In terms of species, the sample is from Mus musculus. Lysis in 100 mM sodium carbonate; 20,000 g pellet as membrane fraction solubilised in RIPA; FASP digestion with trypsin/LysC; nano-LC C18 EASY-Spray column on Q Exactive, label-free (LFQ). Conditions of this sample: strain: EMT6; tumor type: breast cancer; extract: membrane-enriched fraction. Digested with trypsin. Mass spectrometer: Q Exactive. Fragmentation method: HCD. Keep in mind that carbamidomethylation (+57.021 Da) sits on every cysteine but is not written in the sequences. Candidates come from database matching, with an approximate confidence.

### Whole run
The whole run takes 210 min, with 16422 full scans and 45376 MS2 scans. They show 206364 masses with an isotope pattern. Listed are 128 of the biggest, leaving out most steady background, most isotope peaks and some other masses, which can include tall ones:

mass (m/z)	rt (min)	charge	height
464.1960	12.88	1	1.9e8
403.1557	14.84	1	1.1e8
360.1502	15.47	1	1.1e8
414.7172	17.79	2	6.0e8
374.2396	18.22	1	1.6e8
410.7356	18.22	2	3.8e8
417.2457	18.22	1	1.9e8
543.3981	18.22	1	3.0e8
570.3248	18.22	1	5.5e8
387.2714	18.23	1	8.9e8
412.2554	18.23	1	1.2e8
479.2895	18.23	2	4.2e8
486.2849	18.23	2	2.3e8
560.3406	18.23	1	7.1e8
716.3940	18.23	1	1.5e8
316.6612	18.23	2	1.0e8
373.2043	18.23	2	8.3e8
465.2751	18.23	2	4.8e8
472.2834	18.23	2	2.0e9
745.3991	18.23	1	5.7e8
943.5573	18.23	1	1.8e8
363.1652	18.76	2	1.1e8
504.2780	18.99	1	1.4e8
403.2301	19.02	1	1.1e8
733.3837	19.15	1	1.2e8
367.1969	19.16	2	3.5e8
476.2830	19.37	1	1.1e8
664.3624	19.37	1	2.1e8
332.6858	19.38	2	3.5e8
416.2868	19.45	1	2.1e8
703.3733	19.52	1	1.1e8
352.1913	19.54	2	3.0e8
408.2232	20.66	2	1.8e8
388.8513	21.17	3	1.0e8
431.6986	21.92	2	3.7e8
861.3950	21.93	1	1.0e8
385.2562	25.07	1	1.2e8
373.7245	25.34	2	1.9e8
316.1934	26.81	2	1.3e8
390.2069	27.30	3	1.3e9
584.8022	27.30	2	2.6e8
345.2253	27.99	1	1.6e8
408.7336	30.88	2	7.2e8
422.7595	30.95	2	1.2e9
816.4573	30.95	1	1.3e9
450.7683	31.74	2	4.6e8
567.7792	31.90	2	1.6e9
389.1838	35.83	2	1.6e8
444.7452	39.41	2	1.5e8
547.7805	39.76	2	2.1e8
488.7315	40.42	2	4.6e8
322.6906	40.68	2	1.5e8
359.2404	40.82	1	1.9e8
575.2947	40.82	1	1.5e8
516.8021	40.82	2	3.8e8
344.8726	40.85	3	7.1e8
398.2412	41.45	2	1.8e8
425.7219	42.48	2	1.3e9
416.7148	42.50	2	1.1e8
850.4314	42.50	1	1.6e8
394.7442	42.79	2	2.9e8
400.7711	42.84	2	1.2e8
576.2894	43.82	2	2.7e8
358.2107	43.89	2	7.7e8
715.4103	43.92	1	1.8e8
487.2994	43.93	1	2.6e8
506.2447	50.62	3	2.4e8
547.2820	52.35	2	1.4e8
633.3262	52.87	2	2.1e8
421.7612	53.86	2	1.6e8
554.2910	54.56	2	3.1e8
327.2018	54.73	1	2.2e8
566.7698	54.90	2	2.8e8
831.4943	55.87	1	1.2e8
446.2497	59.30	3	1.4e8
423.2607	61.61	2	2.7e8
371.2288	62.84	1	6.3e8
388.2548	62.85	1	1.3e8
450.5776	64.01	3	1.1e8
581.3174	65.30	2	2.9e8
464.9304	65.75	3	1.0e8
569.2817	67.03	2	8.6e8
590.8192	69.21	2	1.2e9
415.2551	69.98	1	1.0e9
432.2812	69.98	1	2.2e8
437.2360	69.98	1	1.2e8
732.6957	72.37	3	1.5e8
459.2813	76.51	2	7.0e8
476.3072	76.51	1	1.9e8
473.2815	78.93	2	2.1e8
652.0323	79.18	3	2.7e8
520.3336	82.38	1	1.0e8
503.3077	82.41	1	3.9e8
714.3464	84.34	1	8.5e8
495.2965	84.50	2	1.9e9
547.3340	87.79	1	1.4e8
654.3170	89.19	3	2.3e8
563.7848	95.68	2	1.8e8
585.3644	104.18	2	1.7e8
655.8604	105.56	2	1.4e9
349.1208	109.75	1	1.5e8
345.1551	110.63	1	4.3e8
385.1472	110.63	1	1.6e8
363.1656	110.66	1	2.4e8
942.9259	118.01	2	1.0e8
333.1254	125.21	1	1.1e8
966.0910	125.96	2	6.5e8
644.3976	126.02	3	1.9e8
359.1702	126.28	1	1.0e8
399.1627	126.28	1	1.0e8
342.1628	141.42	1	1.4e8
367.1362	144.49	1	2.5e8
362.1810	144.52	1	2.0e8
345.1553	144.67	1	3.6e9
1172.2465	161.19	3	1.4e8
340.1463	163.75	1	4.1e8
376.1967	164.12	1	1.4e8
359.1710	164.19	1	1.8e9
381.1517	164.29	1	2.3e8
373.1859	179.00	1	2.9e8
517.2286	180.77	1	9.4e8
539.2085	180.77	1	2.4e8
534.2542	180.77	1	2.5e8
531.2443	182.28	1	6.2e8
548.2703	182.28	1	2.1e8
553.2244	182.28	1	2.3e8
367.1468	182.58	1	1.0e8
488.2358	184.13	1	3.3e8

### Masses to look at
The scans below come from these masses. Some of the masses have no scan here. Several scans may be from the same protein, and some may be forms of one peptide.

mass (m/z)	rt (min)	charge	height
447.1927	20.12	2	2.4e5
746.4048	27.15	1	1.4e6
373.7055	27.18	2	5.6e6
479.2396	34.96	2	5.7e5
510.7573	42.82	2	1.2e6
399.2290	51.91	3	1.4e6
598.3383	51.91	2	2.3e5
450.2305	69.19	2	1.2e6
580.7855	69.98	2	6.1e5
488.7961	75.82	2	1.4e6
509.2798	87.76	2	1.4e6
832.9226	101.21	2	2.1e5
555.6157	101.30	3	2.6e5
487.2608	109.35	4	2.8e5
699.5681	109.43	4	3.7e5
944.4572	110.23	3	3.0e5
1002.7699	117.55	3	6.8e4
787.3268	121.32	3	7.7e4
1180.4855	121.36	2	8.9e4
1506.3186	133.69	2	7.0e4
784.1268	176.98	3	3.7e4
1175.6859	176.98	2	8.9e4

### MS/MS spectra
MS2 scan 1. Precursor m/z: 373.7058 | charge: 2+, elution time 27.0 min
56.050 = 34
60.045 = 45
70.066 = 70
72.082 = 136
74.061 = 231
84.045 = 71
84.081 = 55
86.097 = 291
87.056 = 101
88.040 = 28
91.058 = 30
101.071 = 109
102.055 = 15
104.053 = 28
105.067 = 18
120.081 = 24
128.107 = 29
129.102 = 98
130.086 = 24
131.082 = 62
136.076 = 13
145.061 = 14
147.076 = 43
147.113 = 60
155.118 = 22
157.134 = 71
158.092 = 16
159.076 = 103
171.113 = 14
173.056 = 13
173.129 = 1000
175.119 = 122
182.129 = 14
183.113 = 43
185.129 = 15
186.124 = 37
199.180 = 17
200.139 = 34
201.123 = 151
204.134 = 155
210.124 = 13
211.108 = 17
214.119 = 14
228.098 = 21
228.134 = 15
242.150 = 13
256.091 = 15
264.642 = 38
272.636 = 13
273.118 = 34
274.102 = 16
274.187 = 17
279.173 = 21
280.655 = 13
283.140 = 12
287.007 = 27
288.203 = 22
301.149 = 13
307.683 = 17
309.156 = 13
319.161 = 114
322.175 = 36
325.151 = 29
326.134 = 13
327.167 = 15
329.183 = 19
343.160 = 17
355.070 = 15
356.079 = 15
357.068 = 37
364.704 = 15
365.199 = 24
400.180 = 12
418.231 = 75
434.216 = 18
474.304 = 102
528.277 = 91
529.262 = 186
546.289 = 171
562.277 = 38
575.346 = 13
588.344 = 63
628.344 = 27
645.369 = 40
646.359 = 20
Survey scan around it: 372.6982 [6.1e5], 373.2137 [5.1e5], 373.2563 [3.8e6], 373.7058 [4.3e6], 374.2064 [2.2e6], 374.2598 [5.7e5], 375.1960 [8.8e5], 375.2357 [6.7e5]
Likeliest peptide: SIQVDGK [0.98]
Annotated peaks:
a1 60.045
Imm-V 72.082
Imm-Q-NH3 84.045
Imm-K-NH3 84.081
Imm-L/I 86.097
Imm-D 88.040
Imm-Q 101.071
y1-H2O 129.102
y1-NH3 130.086
internal DG-CO 145.061
y1 147.113
internal DG 173.056
a2 173.129
b2-H2O 183.113
y2-H2O 186.124
internal QV-CO 200.139
b2 201.123
y2 204.134
internal QV 228.134
internal IQ 242.150
y5-H2O^2+ 264.642
y3-H2O 301.149
y3 319.161
b3 329.183
internal QVD 343.160
prec-H2O^2+ 364.704
internal QVDG 400.180
y4 418.231
y5-H2O 528.277
y5-NH3 529.262
y5 546.289

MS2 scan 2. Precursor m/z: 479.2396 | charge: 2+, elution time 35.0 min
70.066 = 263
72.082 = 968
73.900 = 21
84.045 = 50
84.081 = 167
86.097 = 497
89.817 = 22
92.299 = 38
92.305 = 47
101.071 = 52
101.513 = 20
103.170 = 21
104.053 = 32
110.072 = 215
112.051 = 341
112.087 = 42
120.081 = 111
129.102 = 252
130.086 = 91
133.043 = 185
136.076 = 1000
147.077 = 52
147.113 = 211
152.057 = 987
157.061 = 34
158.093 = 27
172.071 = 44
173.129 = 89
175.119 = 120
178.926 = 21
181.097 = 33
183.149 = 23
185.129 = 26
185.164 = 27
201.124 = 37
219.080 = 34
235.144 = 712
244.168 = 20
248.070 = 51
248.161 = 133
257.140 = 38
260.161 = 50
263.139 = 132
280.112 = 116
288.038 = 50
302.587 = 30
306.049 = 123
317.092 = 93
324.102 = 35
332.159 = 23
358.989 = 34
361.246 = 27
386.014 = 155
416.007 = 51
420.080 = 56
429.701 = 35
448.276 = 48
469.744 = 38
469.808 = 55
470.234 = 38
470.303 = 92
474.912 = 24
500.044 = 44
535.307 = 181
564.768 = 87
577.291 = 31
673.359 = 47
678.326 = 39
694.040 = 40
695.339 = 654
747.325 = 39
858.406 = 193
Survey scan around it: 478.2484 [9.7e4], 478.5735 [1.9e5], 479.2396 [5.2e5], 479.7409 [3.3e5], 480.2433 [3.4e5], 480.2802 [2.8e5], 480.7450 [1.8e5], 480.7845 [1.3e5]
Likeliest peptide: VYCSSITK [0.99]
Annotated peaks:
Imm-V 72.082
Imm-K-NH3 84.081
Imm-L/I 86.097
y1-H2O 129.102
y1-NH3 130.086
Imm-C(cam) 133.043
Imm-Y 136.076
y1 147.113
internal SI-CO 173.129
internal SI 201.124
a2 235.144
internal CS 248.070
y2 248.161
b2 263.139
internal YC 324.102
y3 361.246
y7^2+ 429.701
y4 448.276
prec-H2O^2+ 470.234
y5 535.307
y6 695.339
y7 858.406

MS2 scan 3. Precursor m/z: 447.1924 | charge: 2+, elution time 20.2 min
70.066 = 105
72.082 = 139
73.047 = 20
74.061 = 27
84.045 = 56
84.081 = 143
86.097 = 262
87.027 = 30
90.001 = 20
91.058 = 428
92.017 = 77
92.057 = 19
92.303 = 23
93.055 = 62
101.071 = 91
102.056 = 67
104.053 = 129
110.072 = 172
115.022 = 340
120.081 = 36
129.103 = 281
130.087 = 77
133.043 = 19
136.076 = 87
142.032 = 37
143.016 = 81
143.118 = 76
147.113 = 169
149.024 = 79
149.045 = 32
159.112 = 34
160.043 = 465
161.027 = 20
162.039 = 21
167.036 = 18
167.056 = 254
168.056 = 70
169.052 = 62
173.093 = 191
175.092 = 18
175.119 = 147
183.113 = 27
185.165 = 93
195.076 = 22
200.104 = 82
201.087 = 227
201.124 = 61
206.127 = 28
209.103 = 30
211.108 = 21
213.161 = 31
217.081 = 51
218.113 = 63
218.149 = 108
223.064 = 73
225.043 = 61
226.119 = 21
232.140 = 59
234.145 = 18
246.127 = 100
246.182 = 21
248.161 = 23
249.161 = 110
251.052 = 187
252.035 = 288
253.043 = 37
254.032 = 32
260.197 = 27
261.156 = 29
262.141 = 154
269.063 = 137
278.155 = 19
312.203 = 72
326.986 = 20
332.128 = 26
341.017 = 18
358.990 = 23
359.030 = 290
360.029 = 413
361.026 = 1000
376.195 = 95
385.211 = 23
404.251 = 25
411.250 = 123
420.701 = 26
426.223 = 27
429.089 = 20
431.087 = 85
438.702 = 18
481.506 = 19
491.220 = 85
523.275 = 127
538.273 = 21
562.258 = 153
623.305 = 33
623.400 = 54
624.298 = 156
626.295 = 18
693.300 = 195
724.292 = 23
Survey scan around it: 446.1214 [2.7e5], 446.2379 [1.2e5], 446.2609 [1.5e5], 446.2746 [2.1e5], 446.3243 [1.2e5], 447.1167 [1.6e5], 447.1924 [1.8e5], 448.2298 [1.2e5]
Likeliest peptide: AEMADSNR [0.90]
Annotated peaks:
Imm-E-H2O 84.045
Imm-E 102.056
Imm-M 104.053
a2 173.093
y1 175.119
b2 201.087
b3 332.128
y3 376.195
y4 491.220
y5 562.258
y6 693.300

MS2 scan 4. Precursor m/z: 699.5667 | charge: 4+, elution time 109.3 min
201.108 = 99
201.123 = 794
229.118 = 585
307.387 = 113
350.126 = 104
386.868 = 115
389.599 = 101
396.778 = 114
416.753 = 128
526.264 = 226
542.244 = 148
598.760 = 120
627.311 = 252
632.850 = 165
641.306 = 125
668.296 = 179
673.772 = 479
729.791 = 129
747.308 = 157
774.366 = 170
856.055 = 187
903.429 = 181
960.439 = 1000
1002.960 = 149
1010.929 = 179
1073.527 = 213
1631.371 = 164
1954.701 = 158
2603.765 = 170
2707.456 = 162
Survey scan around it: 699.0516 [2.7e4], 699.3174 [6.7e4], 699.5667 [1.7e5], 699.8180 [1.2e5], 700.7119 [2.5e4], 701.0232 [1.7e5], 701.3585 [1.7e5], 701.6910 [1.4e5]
Likeliest peptide: VEVYDWDRDGSHDFIGEFTTSYR picked at isotope +1 [0.85]
Annotated peaks:
a2 201.123
b2 229.118
y4 526.264
y5 627.311
y17^3+ 668.296
y6 774.366
y21^3+ 856.055
y7 903.429
y8 960.439
b17^2+ 1010.929
y9 1073.527

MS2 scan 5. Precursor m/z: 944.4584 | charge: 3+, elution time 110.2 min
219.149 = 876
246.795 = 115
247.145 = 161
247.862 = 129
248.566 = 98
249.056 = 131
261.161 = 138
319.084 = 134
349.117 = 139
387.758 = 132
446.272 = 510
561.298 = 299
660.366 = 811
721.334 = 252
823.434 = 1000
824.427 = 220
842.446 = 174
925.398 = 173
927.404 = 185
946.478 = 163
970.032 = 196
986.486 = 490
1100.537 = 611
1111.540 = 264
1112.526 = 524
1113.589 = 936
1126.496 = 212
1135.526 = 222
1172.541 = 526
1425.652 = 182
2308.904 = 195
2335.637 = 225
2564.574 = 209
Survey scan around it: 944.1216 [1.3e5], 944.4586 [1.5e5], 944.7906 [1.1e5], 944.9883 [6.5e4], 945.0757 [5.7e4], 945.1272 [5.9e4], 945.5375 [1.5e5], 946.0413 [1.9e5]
Likeliest peptide: SM[Oxidation]KFVDGLMIHSGDPVNYYVDTAVR picked at isotope +1 [0.75]; alternatively SMKFVDGLM[Oxidation]IHSGDPVNYYVDTAVR picked at isotope +1 [0.15]
Annotated peaks, taking the likeliest candidate:
y4 446.272
y5 561.298
y6 660.366
y7 823.434
y8 986.486
y9 1100.537
y20^2+ 1111.540
b20^2+ 1135.526

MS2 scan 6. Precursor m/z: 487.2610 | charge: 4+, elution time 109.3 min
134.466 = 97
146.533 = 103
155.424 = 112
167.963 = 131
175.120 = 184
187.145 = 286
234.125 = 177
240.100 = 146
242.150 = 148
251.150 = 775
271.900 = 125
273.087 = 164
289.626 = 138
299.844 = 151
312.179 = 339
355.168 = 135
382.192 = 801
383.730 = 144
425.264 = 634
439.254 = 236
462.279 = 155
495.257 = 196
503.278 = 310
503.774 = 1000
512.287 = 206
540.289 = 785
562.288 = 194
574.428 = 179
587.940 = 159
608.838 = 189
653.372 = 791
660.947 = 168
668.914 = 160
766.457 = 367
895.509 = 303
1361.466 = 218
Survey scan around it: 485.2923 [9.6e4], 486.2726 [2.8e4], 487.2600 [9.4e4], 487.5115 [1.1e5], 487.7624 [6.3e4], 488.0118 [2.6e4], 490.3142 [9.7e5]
Likeliest peptide: IHMPTETLQELLDLHR [0.99]
Annotated peaks:
y1 175.120
internal LQ 242.150
b2 251.150
y2 312.179
b6^2+ 355.168
b3 382.192
y6^2+ 383.730
y3 425.264
y7-H2O^2+ 439.254
y8-H2O^2+ 503.278
y8-NH3^2+ 503.774
y8^2+ 512.287
y4 540.289
b5-H2O 562.288
y5 653.372
y6 766.457
y7 895.509

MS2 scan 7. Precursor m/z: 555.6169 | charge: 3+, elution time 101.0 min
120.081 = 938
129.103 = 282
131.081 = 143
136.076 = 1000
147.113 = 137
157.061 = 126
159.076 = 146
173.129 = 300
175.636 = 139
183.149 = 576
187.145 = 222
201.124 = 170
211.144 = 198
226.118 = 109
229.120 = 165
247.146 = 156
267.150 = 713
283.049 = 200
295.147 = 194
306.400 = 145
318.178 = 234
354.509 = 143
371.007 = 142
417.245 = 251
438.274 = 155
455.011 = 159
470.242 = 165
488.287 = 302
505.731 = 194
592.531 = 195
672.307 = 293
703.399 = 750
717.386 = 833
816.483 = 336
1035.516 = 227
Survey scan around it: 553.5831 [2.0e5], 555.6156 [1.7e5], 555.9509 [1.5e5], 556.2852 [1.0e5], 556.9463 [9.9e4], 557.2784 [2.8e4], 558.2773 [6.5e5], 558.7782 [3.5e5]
Likeliest peptide: SDPICVLYTQAVGNK [0.99]
Annotated peaks:
y1-H2O 129.103
y2^2+ 131.081
Imm-Y 136.076
y1 147.113
y3 318.178
y4 417.245
internal PICV 470.242
y5 488.287
b6 672.307
y7 717.386

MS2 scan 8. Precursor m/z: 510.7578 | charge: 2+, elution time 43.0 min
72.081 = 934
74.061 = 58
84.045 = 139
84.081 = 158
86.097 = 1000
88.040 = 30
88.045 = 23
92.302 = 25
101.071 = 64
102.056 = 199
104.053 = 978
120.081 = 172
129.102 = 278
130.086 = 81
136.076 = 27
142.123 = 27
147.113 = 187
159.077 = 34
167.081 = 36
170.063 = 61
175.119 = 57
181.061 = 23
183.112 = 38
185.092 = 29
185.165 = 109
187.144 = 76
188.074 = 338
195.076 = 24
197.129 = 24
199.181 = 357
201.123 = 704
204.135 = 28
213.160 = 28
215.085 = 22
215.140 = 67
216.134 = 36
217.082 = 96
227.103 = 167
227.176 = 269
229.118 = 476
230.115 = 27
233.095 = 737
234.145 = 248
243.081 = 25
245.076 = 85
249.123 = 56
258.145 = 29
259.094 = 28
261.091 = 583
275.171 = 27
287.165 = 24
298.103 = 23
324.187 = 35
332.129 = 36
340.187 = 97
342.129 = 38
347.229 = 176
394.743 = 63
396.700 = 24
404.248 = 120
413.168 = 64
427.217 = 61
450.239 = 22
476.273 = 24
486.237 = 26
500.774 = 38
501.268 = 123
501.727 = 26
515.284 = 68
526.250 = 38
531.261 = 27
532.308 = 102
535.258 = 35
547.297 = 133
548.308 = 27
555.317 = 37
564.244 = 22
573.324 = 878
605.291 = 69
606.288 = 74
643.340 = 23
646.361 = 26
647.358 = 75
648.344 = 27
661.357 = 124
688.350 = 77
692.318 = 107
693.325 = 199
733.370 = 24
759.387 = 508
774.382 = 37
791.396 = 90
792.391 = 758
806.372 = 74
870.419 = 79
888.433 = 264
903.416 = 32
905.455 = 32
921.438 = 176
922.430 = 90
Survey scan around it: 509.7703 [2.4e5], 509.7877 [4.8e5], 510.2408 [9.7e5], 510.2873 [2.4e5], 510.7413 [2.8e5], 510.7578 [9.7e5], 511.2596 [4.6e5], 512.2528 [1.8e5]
Likeliest peptide: VEMEQGLSK [0.99]
Annotated peaks:
Imm-V 72.081
Imm-E-H2O 84.045
Imm-K-NH3 84.081
Imm-L/I 86.097
Imm-Q 101.071
Imm-E 102.056
Imm-M 104.053
y1-H2O 129.102
y1-NH3 130.086
y1 147.113
a2 201.123
y2-H2O 216.134
b2 229.118
internal EM-CO 233.095
y2 234.145
internal EM-H2O 243.081
y5-NH3^2+ 258.145
internal EM 261.091
y3 347.229
y7^2+ 396.700
y4 404.248
y5-NH3 515.284
y5 532.308
y6-H2O 643.340
y6 661.357
y7-H2O 774.382
y7 792.391
y8-H2O 903.416
y8 921.438

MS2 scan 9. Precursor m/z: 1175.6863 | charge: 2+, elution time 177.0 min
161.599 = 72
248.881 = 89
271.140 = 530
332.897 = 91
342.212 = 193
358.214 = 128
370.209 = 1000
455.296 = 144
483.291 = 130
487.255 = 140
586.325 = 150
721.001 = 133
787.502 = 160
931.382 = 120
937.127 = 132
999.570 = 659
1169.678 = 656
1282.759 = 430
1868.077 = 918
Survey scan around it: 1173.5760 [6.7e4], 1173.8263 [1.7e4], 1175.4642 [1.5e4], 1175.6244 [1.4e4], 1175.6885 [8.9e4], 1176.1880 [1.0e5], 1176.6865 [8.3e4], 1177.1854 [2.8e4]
Likeliest peptide: GVNVIPFLEVIGLPDSIVDILK [0.90]
Annotated peaks:
b3 271.140
a4 342.212
internal IPF 358.214
b4 370.209
a5 455.296
b5 483.291
internal PFLE 487.255
internal PFLEV 586.325
y9 999.570
y11 1169.678
y12 1282.759
y17 1868.077

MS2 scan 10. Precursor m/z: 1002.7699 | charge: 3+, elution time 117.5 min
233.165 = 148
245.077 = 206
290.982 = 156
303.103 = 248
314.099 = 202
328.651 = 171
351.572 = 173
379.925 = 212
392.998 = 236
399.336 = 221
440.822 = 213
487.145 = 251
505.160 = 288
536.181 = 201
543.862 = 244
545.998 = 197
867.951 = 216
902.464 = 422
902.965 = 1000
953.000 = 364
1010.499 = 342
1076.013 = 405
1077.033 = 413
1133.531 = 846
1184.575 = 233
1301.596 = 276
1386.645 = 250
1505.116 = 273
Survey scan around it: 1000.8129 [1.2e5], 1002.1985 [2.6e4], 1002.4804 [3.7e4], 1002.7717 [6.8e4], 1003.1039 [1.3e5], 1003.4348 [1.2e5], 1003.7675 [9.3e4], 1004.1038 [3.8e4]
Likeliest peptide: none found

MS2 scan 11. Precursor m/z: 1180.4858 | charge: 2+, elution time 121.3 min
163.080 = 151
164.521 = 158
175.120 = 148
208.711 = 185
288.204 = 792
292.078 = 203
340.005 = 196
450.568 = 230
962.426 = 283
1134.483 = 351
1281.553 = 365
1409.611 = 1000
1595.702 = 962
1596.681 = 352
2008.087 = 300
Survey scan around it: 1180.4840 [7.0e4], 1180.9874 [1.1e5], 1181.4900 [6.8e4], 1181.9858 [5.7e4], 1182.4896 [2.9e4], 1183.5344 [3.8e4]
Likeliest peptide: MCVNMEWGAFGDNGCLDDLR [0.90]
Annotated peaks:
y1 175.120
y2 288.204
b2 292.078
y8 962.426
y10 1134.483
y11 1281.553
y13 1409.611
y14 1595.702

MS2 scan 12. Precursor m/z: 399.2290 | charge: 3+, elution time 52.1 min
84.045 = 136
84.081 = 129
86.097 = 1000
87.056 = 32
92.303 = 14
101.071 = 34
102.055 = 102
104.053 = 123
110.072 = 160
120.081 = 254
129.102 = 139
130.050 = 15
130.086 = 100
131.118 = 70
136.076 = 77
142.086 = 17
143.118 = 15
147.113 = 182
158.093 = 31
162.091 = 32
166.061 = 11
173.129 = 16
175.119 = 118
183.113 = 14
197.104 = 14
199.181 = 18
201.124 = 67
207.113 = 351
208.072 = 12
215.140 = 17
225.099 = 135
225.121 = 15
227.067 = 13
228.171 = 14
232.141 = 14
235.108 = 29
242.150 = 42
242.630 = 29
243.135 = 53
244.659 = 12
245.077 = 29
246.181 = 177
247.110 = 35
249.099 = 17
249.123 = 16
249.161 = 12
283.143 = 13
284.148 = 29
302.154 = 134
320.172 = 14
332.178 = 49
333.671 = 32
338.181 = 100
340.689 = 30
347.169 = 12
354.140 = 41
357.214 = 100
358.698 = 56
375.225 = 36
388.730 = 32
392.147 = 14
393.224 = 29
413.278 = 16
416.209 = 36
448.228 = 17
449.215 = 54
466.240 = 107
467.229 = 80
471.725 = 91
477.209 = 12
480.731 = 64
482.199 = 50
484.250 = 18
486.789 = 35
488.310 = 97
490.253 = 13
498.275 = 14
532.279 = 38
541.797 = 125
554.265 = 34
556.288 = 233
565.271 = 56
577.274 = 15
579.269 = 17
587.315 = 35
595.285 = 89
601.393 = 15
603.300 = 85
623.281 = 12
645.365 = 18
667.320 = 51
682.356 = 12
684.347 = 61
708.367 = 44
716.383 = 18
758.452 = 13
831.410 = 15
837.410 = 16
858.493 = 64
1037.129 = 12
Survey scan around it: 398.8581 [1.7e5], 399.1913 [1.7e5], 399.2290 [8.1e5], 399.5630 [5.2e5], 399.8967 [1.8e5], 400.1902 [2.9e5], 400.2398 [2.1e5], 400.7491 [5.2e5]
Likeliest peptide: LSHEQLLEVK [0.99]
Annotated peaks:
Imm-E-H2O 84.045
Imm-K-NH3 84.081
Imm-L/I 86.097
Imm-Q 101.071
Imm-E 102.055
Imm-H 110.072
y1-H2O 129.102
y1-NH3 130.086
y1 147.113
a2 173.129
b2-H2O 183.113
internal SH-CO 197.104
b2 201.124
internal LE-CO 215.140
internal SH 225.099
y2-H2O 228.171
internal QL 242.150
internal LE 243.135
y4^2+ 244.659
y2 246.181
b3-H2O 320.172
b3 338.181
internal SHE 354.140
y3-H2O 357.214
y3 375.225
prec-H2O^3+ 393.224
b4-H2O 449.215
b4 467.229
internal SHEQ 482.199
y4 488.310
y8^2+ 498.275
y9^2+ 541.797
b5-H2O 577.274
b5 595.285
y5 601.393
b6 708.367
y7 858.493

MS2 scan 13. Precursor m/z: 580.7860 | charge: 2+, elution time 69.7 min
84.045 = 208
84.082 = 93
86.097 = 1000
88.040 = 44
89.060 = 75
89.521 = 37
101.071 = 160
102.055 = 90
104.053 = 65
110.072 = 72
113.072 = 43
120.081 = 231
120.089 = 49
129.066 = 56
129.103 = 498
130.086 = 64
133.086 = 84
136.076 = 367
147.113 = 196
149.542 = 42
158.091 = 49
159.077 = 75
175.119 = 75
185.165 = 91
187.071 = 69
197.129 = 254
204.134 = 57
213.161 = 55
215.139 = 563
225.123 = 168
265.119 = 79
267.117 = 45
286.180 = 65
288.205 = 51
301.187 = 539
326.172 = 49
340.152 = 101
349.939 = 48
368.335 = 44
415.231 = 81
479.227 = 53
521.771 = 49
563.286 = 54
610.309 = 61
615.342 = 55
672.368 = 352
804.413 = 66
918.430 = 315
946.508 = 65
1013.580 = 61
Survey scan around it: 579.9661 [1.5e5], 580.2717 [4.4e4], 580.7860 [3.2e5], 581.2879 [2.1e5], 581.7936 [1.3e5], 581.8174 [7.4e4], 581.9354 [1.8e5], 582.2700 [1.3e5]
Likeliest peptide: EIDMGSLNPGK [0.99]
Annotated peaks:
Imm-E-H2O 84.045
Imm-K-NH3 84.082
Imm-L/I 86.097
Imm-D 88.040
a1 102.055
Imm-M 104.053
y1-H2O 129.103
y1-NH3 130.086
y1 147.113
y2 204.134
a2 215.139
b2-H2O 225.123
y3 301.187
b3-H2O 340.152
y4 415.231
y6 615.342
y7 672.368
y9 918.430

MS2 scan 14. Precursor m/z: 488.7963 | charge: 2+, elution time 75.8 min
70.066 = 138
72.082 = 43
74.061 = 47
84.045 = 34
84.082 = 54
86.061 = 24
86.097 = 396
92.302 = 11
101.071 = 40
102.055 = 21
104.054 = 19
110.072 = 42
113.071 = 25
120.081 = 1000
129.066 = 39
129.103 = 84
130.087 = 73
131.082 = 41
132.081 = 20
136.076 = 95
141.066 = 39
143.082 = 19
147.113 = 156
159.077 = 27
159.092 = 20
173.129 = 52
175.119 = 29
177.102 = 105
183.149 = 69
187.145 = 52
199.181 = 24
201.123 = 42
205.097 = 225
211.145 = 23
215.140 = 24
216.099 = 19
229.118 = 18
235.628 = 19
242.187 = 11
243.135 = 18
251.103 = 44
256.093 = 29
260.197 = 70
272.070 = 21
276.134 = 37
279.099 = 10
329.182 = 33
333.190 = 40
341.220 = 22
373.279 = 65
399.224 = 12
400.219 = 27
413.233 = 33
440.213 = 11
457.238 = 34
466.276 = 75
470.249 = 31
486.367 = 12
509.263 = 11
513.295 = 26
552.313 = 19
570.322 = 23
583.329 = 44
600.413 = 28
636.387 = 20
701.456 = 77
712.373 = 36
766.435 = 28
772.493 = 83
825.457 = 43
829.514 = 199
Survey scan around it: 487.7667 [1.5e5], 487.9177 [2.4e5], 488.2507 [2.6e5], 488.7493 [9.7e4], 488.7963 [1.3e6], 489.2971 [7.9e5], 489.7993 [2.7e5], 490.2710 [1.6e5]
Likeliest peptide: FGATNIILK [0.99]
Annotated peaks:
Imm-T 74.061
Imm-K-NH3 84.082
Imm-L/I 86.097
internal GA-CO 101.071
Imm-F 120.081
internal GA 129.066
y1-H2O 129.103
y1-NH3 130.087
y1 147.113
a2 177.102
b2 205.097
internal TN 216.099
y2-H2O 242.187
y2 260.197
b3 276.134
internal TNI 329.182
internal NII 341.220
y3 373.279
internal ATNI 400.219
y4 486.367
y5 600.413
y6 701.456
y7 772.493
y8 829.514

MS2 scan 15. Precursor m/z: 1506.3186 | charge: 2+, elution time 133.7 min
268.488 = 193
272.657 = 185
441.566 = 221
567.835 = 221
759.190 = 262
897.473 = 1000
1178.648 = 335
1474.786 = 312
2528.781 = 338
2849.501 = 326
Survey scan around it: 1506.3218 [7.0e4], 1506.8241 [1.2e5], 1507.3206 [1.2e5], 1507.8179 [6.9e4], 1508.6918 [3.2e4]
Likeliest peptide: IINLGPVMLISEEQPAQPALPIQPEGTR [0.60]
Annotated peaks:
y8 897.473
y11 1178.648
y14 1474.786

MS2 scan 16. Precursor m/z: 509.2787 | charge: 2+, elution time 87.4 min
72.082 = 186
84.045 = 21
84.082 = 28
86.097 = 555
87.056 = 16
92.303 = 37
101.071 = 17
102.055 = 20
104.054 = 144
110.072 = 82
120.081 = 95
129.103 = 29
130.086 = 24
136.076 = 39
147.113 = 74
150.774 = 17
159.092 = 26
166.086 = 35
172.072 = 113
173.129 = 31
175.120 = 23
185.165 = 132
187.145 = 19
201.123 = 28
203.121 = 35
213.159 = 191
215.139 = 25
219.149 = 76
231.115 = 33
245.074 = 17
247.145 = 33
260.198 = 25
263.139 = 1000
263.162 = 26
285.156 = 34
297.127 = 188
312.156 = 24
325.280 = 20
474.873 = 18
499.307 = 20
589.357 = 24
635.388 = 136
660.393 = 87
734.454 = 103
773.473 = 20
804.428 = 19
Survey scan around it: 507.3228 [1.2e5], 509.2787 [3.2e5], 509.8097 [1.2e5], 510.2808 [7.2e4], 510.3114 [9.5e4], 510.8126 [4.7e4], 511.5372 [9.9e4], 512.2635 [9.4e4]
Likeliest peptide: EDLADTLLK [0.80]
Annotated peaks:
Imm-E-H2O 84.045
Imm-K-NH3 84.082
Imm-L/I 86.097
a1 102.055
y1-H2O 129.103
y1-NH3 130.086
y1 147.113
b2 245.074
y2 260.198
y5 589.357
y6 660.393
y7 773.473

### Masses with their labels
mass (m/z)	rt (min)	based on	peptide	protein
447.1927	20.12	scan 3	AEMADSNR	Dnmt1
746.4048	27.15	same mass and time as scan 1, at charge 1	SIQVDGK	Rab11b (or a close relative)
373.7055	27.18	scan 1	SIQVDGK	Rab11b (or a close relative)
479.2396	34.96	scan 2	VYCSSITK	Dnmt1
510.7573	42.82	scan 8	VEMEQGLSK	Hk2
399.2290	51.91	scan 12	LSHEQLLEVK	Hk2
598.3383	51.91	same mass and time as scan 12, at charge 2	LSHEQLLEVK	Hk2
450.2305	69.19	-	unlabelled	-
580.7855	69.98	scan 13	EIDMGSLNPGK	Hk2
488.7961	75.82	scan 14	FGATNIILK	Lpgat1
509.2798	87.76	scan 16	EDLADTLLK (uncertain)	Gbp1, if the peptide is right
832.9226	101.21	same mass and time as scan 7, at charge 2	SDPICVLYTQAVGNK	Cpne8
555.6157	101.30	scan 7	SDPICVLYTQAVGNK	Cpne8
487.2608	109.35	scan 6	IHMPTETLQELLDLHR	Gbp1
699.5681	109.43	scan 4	VEVYDWDRDGSHDFIGEFTTSYR picked at isotope +1	Cpne8 (or a close relative)
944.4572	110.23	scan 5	SM[Oxidation]KFVDGLMIHSGDPVNYYVDTAVR picked at isotope +1 (site uncertain)	Rps3
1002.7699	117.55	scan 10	unlabelled	-
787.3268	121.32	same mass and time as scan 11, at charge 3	MCVNMEWGAFGDNGCLDDLR	Hk2
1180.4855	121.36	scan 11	MCVNMEWGAFGDNGCLDDLR	Hk2
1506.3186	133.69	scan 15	IINLGPVMLISEEQPAQPALPIQPEGTR (uncertain)	Pip4p2, if the peptide is right
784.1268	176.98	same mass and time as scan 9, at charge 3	GVNVIPFLEVIGLPDSIVDILK	Fam210a
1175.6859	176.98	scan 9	GVNVIPFLEVIGLPDSIVDILK	Fam210a

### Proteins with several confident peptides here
- Scans 2 and 3: 2 peptides of DNA (cytosine-5)-methyltransferase 1 (Dnmt1, P13864). These scans cover residues 117-124 and 925-932 of its 1620 residues.
- Scans 4 and 7: 2 peptides of Copine-8 (Cpne8, Q9DC53). These scans cover residues 57-71 and 244-266 of its 577 residues. 1 of the peptides could also come from a close relative.
- Scans 8, 11, 12 and 13: 4 peptides of Hexokinase-2 (Hk2, O08528). These scans cover residues 280-290, 479-488, 493-501 and 703-722 of its 917 residues.